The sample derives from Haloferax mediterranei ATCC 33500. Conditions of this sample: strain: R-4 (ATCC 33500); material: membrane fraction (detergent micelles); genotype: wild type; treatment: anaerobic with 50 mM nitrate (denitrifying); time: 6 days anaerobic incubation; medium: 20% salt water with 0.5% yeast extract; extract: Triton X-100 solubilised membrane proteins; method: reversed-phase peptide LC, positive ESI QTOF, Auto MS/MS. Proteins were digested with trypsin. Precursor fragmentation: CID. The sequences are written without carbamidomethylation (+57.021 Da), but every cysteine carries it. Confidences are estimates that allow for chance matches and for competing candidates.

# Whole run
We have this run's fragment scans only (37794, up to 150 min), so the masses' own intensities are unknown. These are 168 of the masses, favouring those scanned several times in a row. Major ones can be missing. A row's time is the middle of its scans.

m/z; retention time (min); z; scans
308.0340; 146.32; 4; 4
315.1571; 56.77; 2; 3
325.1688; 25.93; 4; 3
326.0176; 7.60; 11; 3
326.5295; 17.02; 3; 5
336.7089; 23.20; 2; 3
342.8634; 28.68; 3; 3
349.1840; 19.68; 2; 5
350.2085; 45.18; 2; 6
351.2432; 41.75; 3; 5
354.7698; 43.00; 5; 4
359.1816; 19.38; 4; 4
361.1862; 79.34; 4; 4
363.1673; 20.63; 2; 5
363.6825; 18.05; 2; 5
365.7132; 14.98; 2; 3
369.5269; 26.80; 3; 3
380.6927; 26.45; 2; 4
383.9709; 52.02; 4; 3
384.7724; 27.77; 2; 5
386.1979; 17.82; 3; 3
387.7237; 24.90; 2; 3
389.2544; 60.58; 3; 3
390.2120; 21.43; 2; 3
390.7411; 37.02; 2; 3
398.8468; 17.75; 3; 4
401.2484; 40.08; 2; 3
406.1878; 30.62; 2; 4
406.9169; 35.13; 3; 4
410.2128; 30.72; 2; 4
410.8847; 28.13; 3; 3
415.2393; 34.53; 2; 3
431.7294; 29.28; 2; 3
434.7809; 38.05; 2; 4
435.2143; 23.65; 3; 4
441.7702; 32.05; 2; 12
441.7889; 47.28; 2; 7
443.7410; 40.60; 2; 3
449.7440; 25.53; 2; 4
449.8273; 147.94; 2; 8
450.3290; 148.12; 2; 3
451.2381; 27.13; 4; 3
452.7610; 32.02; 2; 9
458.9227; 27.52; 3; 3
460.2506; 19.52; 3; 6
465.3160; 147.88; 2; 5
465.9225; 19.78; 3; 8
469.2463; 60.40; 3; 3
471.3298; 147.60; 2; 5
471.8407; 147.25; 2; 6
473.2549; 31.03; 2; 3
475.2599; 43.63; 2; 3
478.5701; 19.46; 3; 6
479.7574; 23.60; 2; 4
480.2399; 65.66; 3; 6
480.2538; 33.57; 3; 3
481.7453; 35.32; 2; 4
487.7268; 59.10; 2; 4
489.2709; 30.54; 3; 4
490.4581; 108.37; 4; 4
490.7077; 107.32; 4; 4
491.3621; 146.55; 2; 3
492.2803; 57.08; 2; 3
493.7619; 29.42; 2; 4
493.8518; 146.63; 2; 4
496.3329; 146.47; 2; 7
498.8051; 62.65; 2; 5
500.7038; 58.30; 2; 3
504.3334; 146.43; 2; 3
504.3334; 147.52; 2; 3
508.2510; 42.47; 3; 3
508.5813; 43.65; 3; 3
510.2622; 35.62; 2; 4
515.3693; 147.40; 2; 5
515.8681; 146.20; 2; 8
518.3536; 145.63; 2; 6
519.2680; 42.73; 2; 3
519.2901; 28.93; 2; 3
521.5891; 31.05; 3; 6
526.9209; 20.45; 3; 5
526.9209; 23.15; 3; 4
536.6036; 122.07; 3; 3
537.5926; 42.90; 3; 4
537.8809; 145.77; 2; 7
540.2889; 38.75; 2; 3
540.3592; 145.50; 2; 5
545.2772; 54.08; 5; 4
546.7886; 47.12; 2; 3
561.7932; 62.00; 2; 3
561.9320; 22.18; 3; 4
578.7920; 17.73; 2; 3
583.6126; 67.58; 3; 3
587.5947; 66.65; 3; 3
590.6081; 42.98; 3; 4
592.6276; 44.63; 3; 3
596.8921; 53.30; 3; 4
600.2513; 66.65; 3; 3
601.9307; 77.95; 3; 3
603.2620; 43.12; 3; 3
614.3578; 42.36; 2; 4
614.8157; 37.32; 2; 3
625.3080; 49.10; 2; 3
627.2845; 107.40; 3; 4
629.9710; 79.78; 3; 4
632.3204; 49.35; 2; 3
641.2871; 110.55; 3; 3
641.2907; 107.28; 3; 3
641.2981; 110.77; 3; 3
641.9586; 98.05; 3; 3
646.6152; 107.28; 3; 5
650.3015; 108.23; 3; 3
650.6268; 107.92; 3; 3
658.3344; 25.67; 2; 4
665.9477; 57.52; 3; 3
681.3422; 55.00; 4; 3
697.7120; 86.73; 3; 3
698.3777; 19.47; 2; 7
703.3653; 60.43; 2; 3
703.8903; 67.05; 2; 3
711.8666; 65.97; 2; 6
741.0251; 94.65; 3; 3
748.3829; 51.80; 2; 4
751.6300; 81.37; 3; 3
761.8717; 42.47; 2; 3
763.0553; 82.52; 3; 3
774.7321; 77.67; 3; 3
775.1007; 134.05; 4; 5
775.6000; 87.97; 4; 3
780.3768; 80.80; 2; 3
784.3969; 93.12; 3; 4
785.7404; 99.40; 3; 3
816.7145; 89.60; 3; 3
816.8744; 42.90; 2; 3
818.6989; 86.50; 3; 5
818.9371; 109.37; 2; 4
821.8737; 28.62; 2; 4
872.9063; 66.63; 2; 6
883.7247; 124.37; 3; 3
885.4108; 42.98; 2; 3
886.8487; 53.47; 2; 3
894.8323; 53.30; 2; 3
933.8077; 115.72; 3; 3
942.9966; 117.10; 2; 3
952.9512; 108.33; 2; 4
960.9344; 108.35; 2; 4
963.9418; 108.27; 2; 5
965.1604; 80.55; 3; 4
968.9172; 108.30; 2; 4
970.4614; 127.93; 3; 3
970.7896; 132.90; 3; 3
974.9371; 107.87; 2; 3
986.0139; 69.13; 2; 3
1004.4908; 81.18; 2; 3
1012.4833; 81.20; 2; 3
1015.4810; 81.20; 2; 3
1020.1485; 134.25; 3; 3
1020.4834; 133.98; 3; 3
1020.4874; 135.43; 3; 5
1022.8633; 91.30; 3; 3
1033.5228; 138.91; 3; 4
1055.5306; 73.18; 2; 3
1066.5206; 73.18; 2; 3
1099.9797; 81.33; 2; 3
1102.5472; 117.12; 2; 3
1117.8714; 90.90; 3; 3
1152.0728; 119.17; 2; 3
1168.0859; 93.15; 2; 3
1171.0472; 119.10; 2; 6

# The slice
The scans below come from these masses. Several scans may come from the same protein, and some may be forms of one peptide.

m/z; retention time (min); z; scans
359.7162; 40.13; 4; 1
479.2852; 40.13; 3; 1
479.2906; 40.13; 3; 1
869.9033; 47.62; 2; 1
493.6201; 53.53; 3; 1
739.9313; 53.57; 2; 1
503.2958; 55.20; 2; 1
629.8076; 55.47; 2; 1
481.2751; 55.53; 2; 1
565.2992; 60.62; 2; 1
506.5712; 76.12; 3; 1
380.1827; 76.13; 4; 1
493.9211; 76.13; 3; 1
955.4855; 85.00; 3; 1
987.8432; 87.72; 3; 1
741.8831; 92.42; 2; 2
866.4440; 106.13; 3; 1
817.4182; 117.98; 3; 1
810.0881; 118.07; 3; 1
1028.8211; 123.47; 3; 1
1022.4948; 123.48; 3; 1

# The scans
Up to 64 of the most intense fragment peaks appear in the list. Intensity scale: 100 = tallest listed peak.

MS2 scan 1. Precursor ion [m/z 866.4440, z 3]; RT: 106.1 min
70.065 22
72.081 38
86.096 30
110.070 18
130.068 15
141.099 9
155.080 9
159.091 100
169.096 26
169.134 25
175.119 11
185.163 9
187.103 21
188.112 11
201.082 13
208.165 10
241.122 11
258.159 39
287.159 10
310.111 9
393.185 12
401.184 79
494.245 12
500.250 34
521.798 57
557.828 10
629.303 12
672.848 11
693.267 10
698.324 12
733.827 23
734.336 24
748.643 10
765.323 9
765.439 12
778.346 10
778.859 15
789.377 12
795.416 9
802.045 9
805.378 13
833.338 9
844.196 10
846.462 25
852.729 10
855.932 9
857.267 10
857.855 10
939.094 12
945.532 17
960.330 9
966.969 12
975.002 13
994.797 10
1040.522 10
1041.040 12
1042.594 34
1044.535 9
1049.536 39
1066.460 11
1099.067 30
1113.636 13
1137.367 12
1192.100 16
Peak labels: 70.065 (P immonium) | 72.081 (V immonium) | 86.096 (L/I immonium) | 110.070 (H immonium) | 159.091 (W immonium) | 169.096 (int. AP) | 401.184 (b3) | 500.250 (b4) | 521.798 (y9²⁺) | 629.303 (b5-H2O) | 698.324 (b12-H2O²⁺) | 733.827 (b13-H2O²⁺) | 734.336 (b13-NH3²⁺) | 846.462 (y7) | 945.532 (y8) | 1040.522 (y19-H2O²⁺) | 1041.040 (y19-NH3²⁺) | 1042.594 (y9) | 1049.536 (y19²⁺) | 1099.067 (y20²⁺) | 1113.636 (y10) | 1192.100 (y21²⁺)
Peptide: DVWVFVEQHDGTAAPVSWELLAK 90%
Source protein: Electron transfer flavoprotein alpha subunit (fixB, I3R5W2)

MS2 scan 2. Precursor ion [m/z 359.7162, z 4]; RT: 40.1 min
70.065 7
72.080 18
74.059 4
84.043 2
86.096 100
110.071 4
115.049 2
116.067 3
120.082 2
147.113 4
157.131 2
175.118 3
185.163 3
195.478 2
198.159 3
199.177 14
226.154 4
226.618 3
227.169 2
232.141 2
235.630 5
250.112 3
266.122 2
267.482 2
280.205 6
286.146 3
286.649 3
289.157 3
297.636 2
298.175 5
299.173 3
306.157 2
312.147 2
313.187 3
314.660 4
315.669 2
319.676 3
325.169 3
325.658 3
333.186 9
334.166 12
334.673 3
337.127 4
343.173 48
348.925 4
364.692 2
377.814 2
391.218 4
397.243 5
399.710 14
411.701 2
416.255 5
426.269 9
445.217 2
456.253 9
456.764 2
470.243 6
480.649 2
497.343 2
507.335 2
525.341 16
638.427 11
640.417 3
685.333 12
Peak labels: 70.065 (P immonium) | 72.080 (V immonium) | 74.059 (T immonium) | 86.096 (L/I immonium) | 110.071 (H immonium) | 115.049 (int. GG) | 175.118 (y1) | 198.159 (a2) | 226.154 (b2) | 226.618 (y4-H2O²⁺) | 232.141 (y2) | 235.630 (y4²⁺) | 286.146 (y5²⁺) | 298.175 (int. PSI) | 313.187 (b3) | 314.660 (y6²⁺) | 333.186 (y3) | 334.166 (y7-H2O²⁺) | 343.173 (y7²⁺) | 397.243 (int. PSIV) | 399.710 (y8²⁺) | 426.269 (b4) | 456.253 (y9²⁺) | 470.243 (y4) | 497.343 (a5) | 507.335 (b5-H2O) | 525.341 (b5) | 638.427 (b6) | 685.333 (y7)
Peptide: KPSIVLIGGTHTGR 99%
Source protein: Electron transfer flavoprotein alpha subunit (fixB, I3R5W2)

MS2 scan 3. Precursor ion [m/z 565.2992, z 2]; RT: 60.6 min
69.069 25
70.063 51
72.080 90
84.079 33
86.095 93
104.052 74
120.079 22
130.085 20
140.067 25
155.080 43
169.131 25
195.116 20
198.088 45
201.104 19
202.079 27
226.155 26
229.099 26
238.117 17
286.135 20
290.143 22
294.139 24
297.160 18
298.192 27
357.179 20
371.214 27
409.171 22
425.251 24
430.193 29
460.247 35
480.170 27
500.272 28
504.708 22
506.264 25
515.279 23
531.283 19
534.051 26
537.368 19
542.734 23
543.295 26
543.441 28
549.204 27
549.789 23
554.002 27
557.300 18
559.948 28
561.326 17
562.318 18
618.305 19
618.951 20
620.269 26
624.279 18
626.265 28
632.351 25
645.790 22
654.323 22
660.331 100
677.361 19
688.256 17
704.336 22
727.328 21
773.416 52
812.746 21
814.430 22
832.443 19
Peak labels: 72.080 (V immonium) | 86.095 (L/I immonium) | 290.143 (y2) | 357.179 (b3) | 460.247 (y4) | 531.283 (y5) | 660.331 (y6) | 773.416 (y7)
Peptide: ENLIEAAVDR 98%
Source protein: Phosphohydrolase (HFX_1883, I3R5S0)

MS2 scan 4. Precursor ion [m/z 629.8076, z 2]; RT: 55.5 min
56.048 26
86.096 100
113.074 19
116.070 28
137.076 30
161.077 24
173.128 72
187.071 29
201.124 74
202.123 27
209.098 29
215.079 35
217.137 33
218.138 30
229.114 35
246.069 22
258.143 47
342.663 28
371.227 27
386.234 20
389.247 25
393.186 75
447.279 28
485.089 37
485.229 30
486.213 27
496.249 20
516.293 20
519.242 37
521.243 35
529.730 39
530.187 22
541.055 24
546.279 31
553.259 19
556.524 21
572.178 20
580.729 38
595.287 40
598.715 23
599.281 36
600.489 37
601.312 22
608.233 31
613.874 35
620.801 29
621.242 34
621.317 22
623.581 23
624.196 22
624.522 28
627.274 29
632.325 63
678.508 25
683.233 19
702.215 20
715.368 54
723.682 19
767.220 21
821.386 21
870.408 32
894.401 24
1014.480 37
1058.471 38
Peak labels: 86.096 (L/I immonium) | 173.128 (a2) | 201.124 (b2) | 258.143 (b3) | 393.186 (y3) | 521.243 (y4) | 529.730 (y9²⁺) | 620.801 (p-H2O²⁺) | 870.408 (y7) | 1058.471 (y9)
Peptide: SLGMSYVQSMR 90%
Source protein: ABC-type glutamine/glutamate/polar amino acids transport system, permease protein (glnP, I3R7B5)

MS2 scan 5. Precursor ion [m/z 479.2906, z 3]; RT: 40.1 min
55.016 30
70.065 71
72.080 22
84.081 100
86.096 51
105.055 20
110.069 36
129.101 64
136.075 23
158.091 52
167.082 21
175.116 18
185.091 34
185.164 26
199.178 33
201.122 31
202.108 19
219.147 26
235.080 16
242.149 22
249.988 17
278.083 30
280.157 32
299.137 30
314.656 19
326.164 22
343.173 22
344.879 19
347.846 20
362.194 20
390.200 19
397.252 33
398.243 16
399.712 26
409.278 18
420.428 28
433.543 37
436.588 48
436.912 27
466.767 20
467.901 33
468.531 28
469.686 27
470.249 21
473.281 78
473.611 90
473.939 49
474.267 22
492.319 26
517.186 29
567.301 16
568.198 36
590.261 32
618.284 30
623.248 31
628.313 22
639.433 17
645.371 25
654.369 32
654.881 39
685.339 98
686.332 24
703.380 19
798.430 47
The same neutral mass as scan 2, in a different charge state and at about the same time. Shared peaks include scan 2's y1, y4, y6²⁺, y7, y7²⁺ and y8²⁺.
Peak labels: 70.065 (P immonium) | 72.080 (V immonium) | 84.081 (K-NH3 immonium) | 86.096 (L/I immonium) | 110.069 (H immonium) | 158.091 (y1-NH3) | 175.116 (y1) | 314.656 (y6²⁺) | 343.173 (y7²⁺) | 399.712 (y8²⁺) | 470.249 (y4) | 473.281 (p-H2O³⁺) | 473.611 (p-NH3³⁺) | 628.313 (y6) | 645.371 (y13-H2O²⁺) | 654.369 (y13²⁺) | 685.339 (y7) | 798.430 (y8)
Peptide: KPSIVLIGGTHTGR 90%
Source protein: Electron transfer flavoprotein alpha subunit (fixB, I3R5W2)

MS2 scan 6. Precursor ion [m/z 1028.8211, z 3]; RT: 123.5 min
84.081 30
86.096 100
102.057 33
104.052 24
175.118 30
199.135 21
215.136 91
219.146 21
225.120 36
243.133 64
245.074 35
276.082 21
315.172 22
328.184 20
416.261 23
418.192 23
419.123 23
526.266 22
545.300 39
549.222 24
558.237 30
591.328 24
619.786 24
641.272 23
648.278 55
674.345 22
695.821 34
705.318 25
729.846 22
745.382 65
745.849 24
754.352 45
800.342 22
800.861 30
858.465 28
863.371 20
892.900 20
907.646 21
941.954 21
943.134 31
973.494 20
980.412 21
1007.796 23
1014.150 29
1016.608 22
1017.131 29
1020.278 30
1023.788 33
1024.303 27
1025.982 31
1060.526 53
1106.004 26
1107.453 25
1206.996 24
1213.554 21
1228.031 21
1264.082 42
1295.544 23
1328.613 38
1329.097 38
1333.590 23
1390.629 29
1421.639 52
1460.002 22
Peak labels: 86.096 (L/I immonium) | 102.057 (a1) | 104.052 (M immonium) | 175.118 (y1) | 215.136 (a2) | 225.120 (b2-H2O) | 243.133 (b2) | 245.074 (int. DE) | 416.261 (y4) | 419.123 (int. MGDD) | 545.300 (y5) | 558.237 (b5) | 641.272 (b6-H2O) | 674.345 (y6) | 745.382 (y7) | 858.465 (y8) | 973.494 (y9) | 1060.526 (y10) | 1107.453 (b10-H2O) | 1213.554 (y23²⁺) | 1264.082 (y24²⁺) | 1295.544 (b12) | 1328.613 (y25²⁺) | 1390.629 (b13-H2O) | 1421.639 (y27²⁺)
Peptide: ELADETDESLVALVMGDDVSDLAEEAVAR with a sodium ion in place of a proton (+21.982 Da); the site is not settled 40% or anything else 60%
Source protein: Electron transfer flavoprotein alpha subunit (fixB, I3R5W2), if the peptide is right

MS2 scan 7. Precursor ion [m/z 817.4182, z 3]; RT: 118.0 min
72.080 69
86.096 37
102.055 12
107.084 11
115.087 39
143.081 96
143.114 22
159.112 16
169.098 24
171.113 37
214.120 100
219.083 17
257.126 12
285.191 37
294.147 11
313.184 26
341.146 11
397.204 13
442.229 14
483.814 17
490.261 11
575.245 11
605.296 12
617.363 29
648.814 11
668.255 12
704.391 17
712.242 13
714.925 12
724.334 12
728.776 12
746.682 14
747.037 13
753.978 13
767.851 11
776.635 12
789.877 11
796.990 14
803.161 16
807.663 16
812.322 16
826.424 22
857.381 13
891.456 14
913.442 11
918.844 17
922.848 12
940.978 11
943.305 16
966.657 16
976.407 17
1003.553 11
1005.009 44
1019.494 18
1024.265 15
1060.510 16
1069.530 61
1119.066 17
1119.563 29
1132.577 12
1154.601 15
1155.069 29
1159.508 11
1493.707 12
Peak labels: 72.080 (V immonium) | 86.096 (L/I immonium) | 102.055 (E immonium) | 115.087 (a2) | 143.081 (b2) | 171.113 (int. AV) | 214.120 (b3) | 285.191 (a4) | 313.184 (b4) | 442.229 (b5) | 617.363 (y5) | 704.391 (y6) | 1003.553 (y9) | 1005.009 (y18²⁺) | 1019.494 (b10) | 1060.510 (y19-H2O²⁺) | 1069.530 (y19²⁺) | 1119.066 (y20²⁺) | 1119.563 (y20²⁺+i) | 1132.577 (y10) | 1154.601 (y21²⁺)
Peptide: AAAVEEVEVVVAEEDALSTVLER plus a sodium ion in place of a proton (+21.982 Da), site not determined 40% or anything else 60%
Source protein: Electron transfer flavoprotein alpha subunit (fixB, I3R5W2), if the peptide is right

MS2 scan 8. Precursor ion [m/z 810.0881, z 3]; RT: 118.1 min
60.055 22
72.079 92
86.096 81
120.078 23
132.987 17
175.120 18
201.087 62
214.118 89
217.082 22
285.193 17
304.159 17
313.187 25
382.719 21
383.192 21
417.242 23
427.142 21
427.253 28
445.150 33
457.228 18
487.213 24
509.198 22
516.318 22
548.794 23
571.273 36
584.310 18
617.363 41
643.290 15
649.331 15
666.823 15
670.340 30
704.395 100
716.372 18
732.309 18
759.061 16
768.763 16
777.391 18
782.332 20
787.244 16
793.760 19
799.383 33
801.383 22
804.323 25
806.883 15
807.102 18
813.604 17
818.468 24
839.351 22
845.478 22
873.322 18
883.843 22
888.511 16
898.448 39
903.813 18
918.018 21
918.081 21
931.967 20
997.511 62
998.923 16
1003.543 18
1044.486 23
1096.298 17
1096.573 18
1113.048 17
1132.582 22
Peak labels: 72.079 (V immonium) | 86.096 (L/I immonium) | 175.120 (y1) | 201.087 (int. AE) | 214.118 (b3) | 285.193 (a4) | 304.159 (y2) | 313.187 (b4) | 417.242 (y3) | 427.253 (int. VEVV) | 457.228 (int. VEEV) | 516.318 (y4) | 571.273 (b6) | 617.363 (y5) | 666.823 (y12²⁺) | 670.340 (b7) | 704.395 (y6) | 716.372 (y13²⁺) | 799.383 (b8) | 888.511 (y8) | 898.448 (b9) | 997.511 (b10) | 1003.543 (y9) | 1096.573 (b11) | 1132.582 (y10)
Peptide: AAAVEEVEVVVAEEDALSTVLER 99%
Source protein: Electron transfer flavoprotein alpha subunit (fixB, I3R5W2)

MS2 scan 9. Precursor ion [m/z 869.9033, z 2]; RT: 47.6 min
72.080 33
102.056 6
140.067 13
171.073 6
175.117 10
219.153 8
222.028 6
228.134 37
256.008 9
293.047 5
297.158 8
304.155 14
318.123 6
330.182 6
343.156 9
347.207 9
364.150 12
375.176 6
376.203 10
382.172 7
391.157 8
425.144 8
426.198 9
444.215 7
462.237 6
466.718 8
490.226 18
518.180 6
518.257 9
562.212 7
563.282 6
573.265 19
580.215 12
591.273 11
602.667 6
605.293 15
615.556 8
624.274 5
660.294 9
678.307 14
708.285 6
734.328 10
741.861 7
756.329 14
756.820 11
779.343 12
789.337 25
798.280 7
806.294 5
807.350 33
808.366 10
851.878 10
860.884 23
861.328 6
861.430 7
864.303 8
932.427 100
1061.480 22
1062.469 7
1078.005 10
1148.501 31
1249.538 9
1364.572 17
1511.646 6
Peak labels: 72.080 (V immonium) | 102.056 (E immonium) | 175.117 (y1) | 228.134 (b3) | 364.150 (int. FDT) | 466.718 (y8²⁺) | 490.226 (b5) | 518.257 (y4) | 563.282 (a6) | 573.265 (b6-H2O) | 591.273 (b6) | 605.293 (y5) | 660.294 (b7-H2O) | 678.307 (b7) | 734.328 (y6) | 756.329 (y13²⁺) | 789.337 (b8-H2O) | 807.350 (b8) | 860.884 (p-H2O²⁺) | 932.427 (y8) | 1061.480 (y9) | 1148.501 (y10) | 1249.538 (y11) | 1364.572 (y12) | 1511.646 (y13)
Peptide: AGVFDTSEPTESDVER 90%
Source protein: Electron transfer flavoprotein alpha subunit (fixB, I3R5W2)

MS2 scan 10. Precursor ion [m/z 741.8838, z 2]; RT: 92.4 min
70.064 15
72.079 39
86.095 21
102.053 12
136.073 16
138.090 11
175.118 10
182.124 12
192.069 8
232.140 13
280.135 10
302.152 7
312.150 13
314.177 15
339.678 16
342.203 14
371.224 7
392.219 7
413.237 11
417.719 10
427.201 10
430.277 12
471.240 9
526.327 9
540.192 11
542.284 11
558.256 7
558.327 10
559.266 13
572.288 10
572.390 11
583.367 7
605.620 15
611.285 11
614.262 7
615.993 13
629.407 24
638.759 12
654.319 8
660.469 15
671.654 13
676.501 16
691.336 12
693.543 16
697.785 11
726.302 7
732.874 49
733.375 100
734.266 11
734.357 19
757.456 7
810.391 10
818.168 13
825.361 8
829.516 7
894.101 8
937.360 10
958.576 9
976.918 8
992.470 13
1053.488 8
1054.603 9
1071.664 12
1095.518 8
Peak labels: no ion series assigned
Peptide: none found

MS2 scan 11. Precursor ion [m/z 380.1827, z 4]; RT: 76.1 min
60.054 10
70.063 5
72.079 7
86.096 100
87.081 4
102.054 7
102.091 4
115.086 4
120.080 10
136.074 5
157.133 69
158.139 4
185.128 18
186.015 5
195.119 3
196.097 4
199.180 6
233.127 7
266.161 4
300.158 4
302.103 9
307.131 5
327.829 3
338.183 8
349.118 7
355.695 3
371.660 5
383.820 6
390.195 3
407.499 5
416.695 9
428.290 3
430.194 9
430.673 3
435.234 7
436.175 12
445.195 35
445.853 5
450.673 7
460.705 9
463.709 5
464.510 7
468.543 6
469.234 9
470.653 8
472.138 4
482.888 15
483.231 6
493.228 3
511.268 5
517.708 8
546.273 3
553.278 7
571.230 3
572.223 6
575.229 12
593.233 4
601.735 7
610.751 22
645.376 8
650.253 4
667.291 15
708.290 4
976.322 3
Peak labels: no ion series assigned
Peptide: unidentified

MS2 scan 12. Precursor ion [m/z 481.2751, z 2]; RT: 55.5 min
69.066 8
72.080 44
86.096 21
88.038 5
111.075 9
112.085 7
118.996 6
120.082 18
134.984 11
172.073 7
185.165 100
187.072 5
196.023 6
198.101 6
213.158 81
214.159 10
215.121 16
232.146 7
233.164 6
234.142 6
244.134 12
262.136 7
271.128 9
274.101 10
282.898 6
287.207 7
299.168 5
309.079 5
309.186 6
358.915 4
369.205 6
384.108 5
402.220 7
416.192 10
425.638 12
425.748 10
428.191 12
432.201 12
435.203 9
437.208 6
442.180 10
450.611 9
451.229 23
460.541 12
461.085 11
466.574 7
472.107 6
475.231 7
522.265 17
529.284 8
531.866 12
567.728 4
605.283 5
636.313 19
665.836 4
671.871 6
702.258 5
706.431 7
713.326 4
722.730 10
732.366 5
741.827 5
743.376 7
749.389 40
Peak labels: 72.080 (V immonium) | 86.096 (L/I immonium) | 112.085 (R-NH3 immonium) | 120.082 (F immonium) | 185.165 (a2) | 213.158 (b2) | 299.168 (int. LNA) | 451.229 (y3) | 522.265 (y4) | 636.313 (y5) | 732.366 (y6-NH3) | 749.389 (y6)
Peptide: VILNAFER 98%
Source protein: Phosphohydrolase (HFX_1883, I3R5S0)

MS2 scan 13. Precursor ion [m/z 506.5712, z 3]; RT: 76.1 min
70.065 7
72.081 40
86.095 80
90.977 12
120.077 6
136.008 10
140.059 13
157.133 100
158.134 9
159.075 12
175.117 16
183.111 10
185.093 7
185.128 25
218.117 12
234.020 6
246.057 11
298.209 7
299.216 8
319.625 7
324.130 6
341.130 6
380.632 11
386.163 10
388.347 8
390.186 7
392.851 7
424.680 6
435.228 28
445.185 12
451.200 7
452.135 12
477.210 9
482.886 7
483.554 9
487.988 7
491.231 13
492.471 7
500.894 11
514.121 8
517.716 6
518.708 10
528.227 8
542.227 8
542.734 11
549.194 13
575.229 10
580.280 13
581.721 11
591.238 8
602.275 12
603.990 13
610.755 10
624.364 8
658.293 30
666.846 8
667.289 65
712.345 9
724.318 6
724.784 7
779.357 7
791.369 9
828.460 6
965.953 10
Peak labels: 70.065 (P immonium) | 72.081 (V immonium) | 86.095 (L/I immonium) | 157.133 (a2) | 175.117 (y1) | 185.128 (b2) | 298.209 (b3) | 435.228 (y3) | 482.886 (y12³⁺) | 500.894 (p-NH3³⁺) | 517.716 (y8²⁺) | 575.229 (y9²⁺) | 610.755 (y10²⁺) | 658.293 (y11-H2O²⁺) | 667.289 (y11²⁺)
Peptide: ALLADDAVFEPYR plus a calcium ion in place of two protons (+37.947 Da), site not determined 90%
Source protein: Electron transfer flavoprotein alpha subunit (fixB, I3R5W2)

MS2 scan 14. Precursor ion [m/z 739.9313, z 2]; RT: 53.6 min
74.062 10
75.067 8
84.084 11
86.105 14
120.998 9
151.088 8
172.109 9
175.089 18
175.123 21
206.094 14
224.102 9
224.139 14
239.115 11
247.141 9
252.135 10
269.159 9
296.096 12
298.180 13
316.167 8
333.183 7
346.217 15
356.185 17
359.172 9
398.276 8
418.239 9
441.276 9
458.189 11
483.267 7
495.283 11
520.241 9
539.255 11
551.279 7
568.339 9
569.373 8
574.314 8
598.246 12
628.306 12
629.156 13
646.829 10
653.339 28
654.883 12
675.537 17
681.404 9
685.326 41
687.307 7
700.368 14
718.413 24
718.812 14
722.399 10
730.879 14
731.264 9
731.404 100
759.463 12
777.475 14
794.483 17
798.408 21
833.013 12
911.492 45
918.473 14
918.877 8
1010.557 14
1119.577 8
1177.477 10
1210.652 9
Against scan 2, the neutral mass is about 43.01 Da heavier. Shared peaks include scan 2's y3 and y7. Moved by the same mass: that scan's b2 to 269.159.
Peak labels: 269.159 (b2) | 333.183 (y3) | 356.185 (b3) | 568.339 (b5) | 628.306 (y6) | 685.326 (y7) | 731.404 (p-NH3²⁺) | 777.475 (b7-NH3) | 798.408 (y8) | 911.492 (y9) | 1010.557 (y10)
Peptide: K[Carbamyl]PSIVLIGGTHTGR 90%
Source protein: Electron transfer flavoprotein alpha subunit (fixB, I3R5W2)

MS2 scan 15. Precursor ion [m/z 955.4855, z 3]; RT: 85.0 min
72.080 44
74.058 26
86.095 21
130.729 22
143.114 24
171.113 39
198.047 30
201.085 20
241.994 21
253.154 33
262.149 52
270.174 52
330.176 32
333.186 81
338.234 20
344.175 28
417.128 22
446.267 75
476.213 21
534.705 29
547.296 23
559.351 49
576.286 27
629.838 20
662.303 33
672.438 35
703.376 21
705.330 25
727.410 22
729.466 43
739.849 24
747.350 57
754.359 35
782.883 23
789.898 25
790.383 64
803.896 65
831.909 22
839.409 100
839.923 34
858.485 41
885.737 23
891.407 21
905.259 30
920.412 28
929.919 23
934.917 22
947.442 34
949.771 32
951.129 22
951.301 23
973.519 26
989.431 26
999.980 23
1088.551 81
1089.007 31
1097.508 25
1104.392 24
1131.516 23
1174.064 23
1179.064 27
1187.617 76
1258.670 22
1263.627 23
Peak labels: 72.080 (V immonium) | 86.095 (L/I immonium) | 171.113 (b2) | 262.149 (y2) | 270.174 (b3) | 333.186 (y3) | 446.267 (y4) | 547.296 (int. PAHAGL) | 559.351 (y5) | 629.838 (y12²⁺) | 672.438 (y6) | 703.376 (b8) | 729.466 (y7) | 747.350 (b15²⁺) | 803.896 (b16²⁺) | 839.409 (b17²⁺) | 858.485 (y8) | 973.519 (y9) | 1088.551 (y10) | 1187.617 (y11) | 1258.670 (y12) | 1263.627 (b13)
Peptide: VAVPAHAGLTADCTELAVDDEGLLLASR 99%
Source protein: Electron transfer flavoprotein alpha subunit (fixB, I3R5W2)

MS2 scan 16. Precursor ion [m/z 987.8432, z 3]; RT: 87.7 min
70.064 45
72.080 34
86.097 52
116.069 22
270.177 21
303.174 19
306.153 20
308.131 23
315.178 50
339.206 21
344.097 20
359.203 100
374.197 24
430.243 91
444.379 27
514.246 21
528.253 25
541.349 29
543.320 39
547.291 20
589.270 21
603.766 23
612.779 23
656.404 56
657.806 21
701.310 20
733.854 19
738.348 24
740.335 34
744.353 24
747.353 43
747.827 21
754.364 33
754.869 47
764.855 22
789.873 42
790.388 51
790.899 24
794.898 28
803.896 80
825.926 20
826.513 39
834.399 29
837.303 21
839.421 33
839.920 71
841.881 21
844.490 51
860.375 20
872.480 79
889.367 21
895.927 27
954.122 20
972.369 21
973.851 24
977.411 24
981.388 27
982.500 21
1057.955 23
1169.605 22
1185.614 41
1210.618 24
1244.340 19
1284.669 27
Against scan 15, the neutral mass is about 97.07 Da heavier. Shared peaks include that scan's b3, b15²⁺, b16²⁺ and b17²⁺. Shifted by that mass: scan 15's y10 to 1185.614 (y11 here), y11 to 1284.669 (y12 here).
Peak labels: 70.064 (P immonium) | 72.080 (V immonium) | 86.097 (L/I immonium) | 116.069 (y1) | 270.177 (b3) | 306.153 (int. PAH) | 315.178 (int. ASR) | 359.203 (y3) | 430.243 (y4) | 543.320 (y5) | 656.404 (y6) | 738.348 (b15-H2O²⁺) | 747.353 (b15²⁺) | 790.899 (y15-NH3²⁺) | 794.898 (b16-H2O²⁺) | 803.896 (b16²⁺) | 826.513 (y8) | 839.421 (b17²⁺) | 1185.614 (y11) | 1284.669 (y12)
Peptide: VAVPAHAGLTADCTELAVDDEGLLLASRP 90%
Source protein: Electron transfer flavoprotein alpha subunit (fixB, I3R5W2)

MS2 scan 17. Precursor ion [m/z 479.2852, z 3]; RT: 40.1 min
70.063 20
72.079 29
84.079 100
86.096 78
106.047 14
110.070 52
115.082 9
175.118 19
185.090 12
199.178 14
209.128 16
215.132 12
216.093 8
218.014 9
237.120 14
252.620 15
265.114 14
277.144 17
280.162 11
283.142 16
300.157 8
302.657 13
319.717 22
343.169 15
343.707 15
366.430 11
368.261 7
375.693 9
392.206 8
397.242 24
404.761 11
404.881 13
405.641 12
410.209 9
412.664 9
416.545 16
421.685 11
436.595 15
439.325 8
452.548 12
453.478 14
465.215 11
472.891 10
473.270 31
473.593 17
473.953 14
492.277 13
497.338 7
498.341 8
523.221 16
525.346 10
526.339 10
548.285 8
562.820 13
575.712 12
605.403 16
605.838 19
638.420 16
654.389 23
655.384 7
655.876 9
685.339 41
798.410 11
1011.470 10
Same neutral mass as scan 2, in a different charge state and at about the same time. The peaks in common include that scan's b5, b6, y1, y7 and y7²⁺.
Peak labels: 70.063 (P immonium) | 72.079 (V immonium) | 84.079 (K-NH3 immonium) | 86.096 (L/I immonium) | 110.070 (H immonium) | 175.118 (y1) | 209.128 (b2-NH3) | 277.144 (y5-H2O²⁺) | 319.717 (b6²⁺) | 343.169 (y7²⁺) | 397.242 (int. PSIV) | 404.761 (b8²⁺) | 439.325 (int. IVLI) | 473.270 (p-H2O³⁺) | 497.338 (a5) | 525.346 (b5) | 605.838 (y12²⁺) | 638.420 (b6) | 685.339 (y7) | 798.410 (y8)
Peptide: KPSIVLIGGTHTGR 90%
Source protein: Electron transfer flavoprotein alpha subunit (fixB, I3R5W2)

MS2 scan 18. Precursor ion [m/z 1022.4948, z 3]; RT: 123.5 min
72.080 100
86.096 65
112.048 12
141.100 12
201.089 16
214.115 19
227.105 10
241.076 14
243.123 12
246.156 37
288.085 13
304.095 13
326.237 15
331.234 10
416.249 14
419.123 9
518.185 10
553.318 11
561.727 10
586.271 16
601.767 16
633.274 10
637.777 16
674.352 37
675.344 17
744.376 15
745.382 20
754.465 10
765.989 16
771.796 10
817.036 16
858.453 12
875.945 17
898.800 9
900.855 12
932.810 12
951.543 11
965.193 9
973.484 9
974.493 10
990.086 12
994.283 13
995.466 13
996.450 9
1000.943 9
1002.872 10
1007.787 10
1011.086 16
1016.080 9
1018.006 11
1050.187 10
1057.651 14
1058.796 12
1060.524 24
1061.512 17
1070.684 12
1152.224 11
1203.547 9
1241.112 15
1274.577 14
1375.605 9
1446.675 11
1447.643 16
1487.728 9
Peak labels: 72.080 (V immonium) | 86.096 (L/I immonium) | 246.156 (y2) | 304.095 (int. MGD) | 419.123 (int. MGDD) | 674.352 (y6) | 745.382 (y7) | 858.453 (y8) | 973.484 (y9) | 974.493 (y9+i) | 1060.524 (y10) | 1446.675 (y14)
Peptide: ELADETDESLVALVMGDDVSDLAEEAVAR at M+3 90%
Source protein: Electron transfer flavoprotein alpha subunit (fixB, I3R5W2)

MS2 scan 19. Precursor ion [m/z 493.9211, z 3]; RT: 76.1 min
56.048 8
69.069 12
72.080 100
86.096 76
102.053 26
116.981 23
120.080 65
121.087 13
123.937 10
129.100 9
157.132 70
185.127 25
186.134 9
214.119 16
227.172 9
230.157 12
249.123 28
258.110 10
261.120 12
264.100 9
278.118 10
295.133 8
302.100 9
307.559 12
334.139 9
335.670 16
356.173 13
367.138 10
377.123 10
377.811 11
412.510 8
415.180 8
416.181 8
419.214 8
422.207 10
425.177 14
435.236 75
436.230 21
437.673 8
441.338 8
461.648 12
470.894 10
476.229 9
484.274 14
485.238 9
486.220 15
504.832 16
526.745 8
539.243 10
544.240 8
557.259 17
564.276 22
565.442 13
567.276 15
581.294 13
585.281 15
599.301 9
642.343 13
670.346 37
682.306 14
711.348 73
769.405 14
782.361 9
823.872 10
Peak labels: 72.080 (V immonium) | 86.096 (L/I immonium) | 102.053 (E immonium) | 120.080 (F immonium) | 157.132 (a2) | 185.127 (b2) | 261.120 (int. PY) | 302.100 (int. ADD) | 356.173 (y5²⁺) | 415.180 (int. LADD) | 435.236 (y3) | 484.274 (b5) | 564.276 (y4) | 581.294 (b6-H2O) | 599.301 (b6) | 642.343 (a7) | 670.346 (b7) | 711.348 (y5) | 769.405 (b8)
Peptide: ALLADDAVFEPYR 99%
Source protein: Electron transfer flavoprotein alpha subunit (fixB, I3R5W2)

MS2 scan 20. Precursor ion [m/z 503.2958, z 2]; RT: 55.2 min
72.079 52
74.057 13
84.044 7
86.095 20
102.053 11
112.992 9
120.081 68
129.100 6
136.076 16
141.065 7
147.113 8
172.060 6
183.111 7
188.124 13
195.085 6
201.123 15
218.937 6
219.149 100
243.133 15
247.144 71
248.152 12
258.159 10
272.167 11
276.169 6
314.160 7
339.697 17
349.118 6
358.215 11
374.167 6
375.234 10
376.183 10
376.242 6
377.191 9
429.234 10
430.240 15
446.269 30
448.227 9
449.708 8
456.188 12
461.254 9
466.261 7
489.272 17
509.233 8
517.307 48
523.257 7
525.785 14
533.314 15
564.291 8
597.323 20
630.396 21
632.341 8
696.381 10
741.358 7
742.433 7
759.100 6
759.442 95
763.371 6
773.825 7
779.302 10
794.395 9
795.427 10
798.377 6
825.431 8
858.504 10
Peak labels: 72.079 (V immonium) | 84.044 (E-H2O immonium) | 86.095 (L/I immonium) | 102.053 (E immonium) | 120.081 (F immonium) | 183.111 (int. VT-H2O) | 201.123 (int. VT) | 219.149 (a2) | 243.133 (int. EL) | 247.144 (b2) | 258.159 (y2-H2O) | 276.169 (y2) | 358.215 (y3-NH3) | 375.234 (y3) | 376.183 (b3) | 446.269 (y4) | 489.272 (b4) | 517.307 (y5) | 630.396 (y6) | 759.442 (y7) | 858.504 (y8)
Peptide: FVELAAVTR 90%
Source protein: Phosphohydrolase (HFX_1883, I3R5S0)

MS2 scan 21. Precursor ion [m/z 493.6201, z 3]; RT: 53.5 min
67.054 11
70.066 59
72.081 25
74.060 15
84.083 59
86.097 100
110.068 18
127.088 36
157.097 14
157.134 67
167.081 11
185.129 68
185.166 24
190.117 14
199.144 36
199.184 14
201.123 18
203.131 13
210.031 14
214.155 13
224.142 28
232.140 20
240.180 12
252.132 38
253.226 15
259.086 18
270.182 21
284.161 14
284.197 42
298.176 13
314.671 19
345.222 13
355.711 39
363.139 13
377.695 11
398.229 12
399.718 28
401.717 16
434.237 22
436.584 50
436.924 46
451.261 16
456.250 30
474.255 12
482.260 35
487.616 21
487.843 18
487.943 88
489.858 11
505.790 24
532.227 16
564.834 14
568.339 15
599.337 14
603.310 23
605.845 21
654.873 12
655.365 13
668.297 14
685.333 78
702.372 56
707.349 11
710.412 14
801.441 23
Peak labels: 70.066 (P immonium) | 72.081 (V immonium) | 74.060 (T immonium) | 86.097 (L/I immonium) | 110.068 (H immonium) | 232.140 (y2) | 252.132 (b2-NH3) | 284.197 (int. LIG) | 298.176 (int. PSI) | 399.718 (y8²⁺) | 436.584 (y13³⁺) | 451.261 (b4-H2O) | 456.250 (y9²⁺) | 487.616 (p-H2O³⁺) | 487.943 (p-NH3³⁺) | 505.790 (y10²⁺) | 564.834 (b11-H2O²⁺) | 568.339 (b5) | 605.845 (y12²⁺) | 668.297 (y7-NH3) | 685.333 (y7)
Peptide: K[Carbamyl]PSIVLIGGTHTGR 25% or anything else 75%
Source protein: Electron transfer flavoprotein alpha subunit (fixB, I3R5W2), if the peptide is right

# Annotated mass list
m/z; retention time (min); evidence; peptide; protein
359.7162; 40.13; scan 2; KPSIVLIGGTHTGR; fixB
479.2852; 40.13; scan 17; KPSIVLIGGTHTGR; fixB
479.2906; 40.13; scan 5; KPSIVLIGGTHTGR; fixB
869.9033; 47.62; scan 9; AGVFDTSEPTESDVER; fixB
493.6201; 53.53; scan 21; K[Carbamyl]PSIVLIGGTHTGR (only a guess); fixB, if the peptide is right
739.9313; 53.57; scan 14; K[Carbamyl]PSIVLIGGTHTGR; fixB
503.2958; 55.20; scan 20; FVELAAVTR; Phosphohydrolase (I3R5S0)
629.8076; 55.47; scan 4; SLGMSYVQSMR; glnP
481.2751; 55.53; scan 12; VILNAFER; Phosphohydrolase (I3R5S0)
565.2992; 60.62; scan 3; ENLIEAAVDR; Phosphohydrolase (I3R5S0)
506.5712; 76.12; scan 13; ALLADDAVFEPYR, carrying a calcium ion in place of two protons (+37.947 Da) at an undetermined site; fixB
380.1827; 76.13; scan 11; unknown; -
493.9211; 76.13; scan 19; ALLADDAVFEPYR; fixB
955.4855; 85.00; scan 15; VAVPAHAGLTADCTELAVDDEGLLLASR; fixB
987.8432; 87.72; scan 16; VAVPAHAGLTADCTELAVDDEGLLLASRP; fixB
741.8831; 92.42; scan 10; unknown; -
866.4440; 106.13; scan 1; DVWVFVEQHDGTAAPVSWELLAK; fixB
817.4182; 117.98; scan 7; AAAVEEVEVVVAEEDALSTVLER with a sodium ion in place of a proton (+21.982 Da) (unlocalised) (only a guess); fixB, if the peptide is right
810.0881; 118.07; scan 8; AAAVEEVEVVVAEEDALSTVLER; fixB
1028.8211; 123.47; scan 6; ELADETDESLVALVMGDDVSDLAEEAVAR, carrying a sodium ion in place of a proton (+21.982 Da) at an undetermined site (only a guess); fixB, if the peptide is right
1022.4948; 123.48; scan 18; ELADETDESLVALVMGDDVSDLAEEAVAR at M+3; fixB

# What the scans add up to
- Scans 1, 2, 5, 8, 9, 13, 14, 15, 16, 17, 18 and 19: 8 peptides of Electron transfer flavoprotein alpha subunit (fixB, I3R5W2). These scans cover residues 10-32, 35-63, 68-80, 96-109, 115-143 and 167-205 of its 337 residues. Scans 6, 7 and 21 may belong here too.
- Scans 3, 12 and 20: 3 peptides of Phosphohydrolase (HFX_1883, I3R5S0). These scans cover residues 215-223, 277-286 and 384-391 of its 422 residues.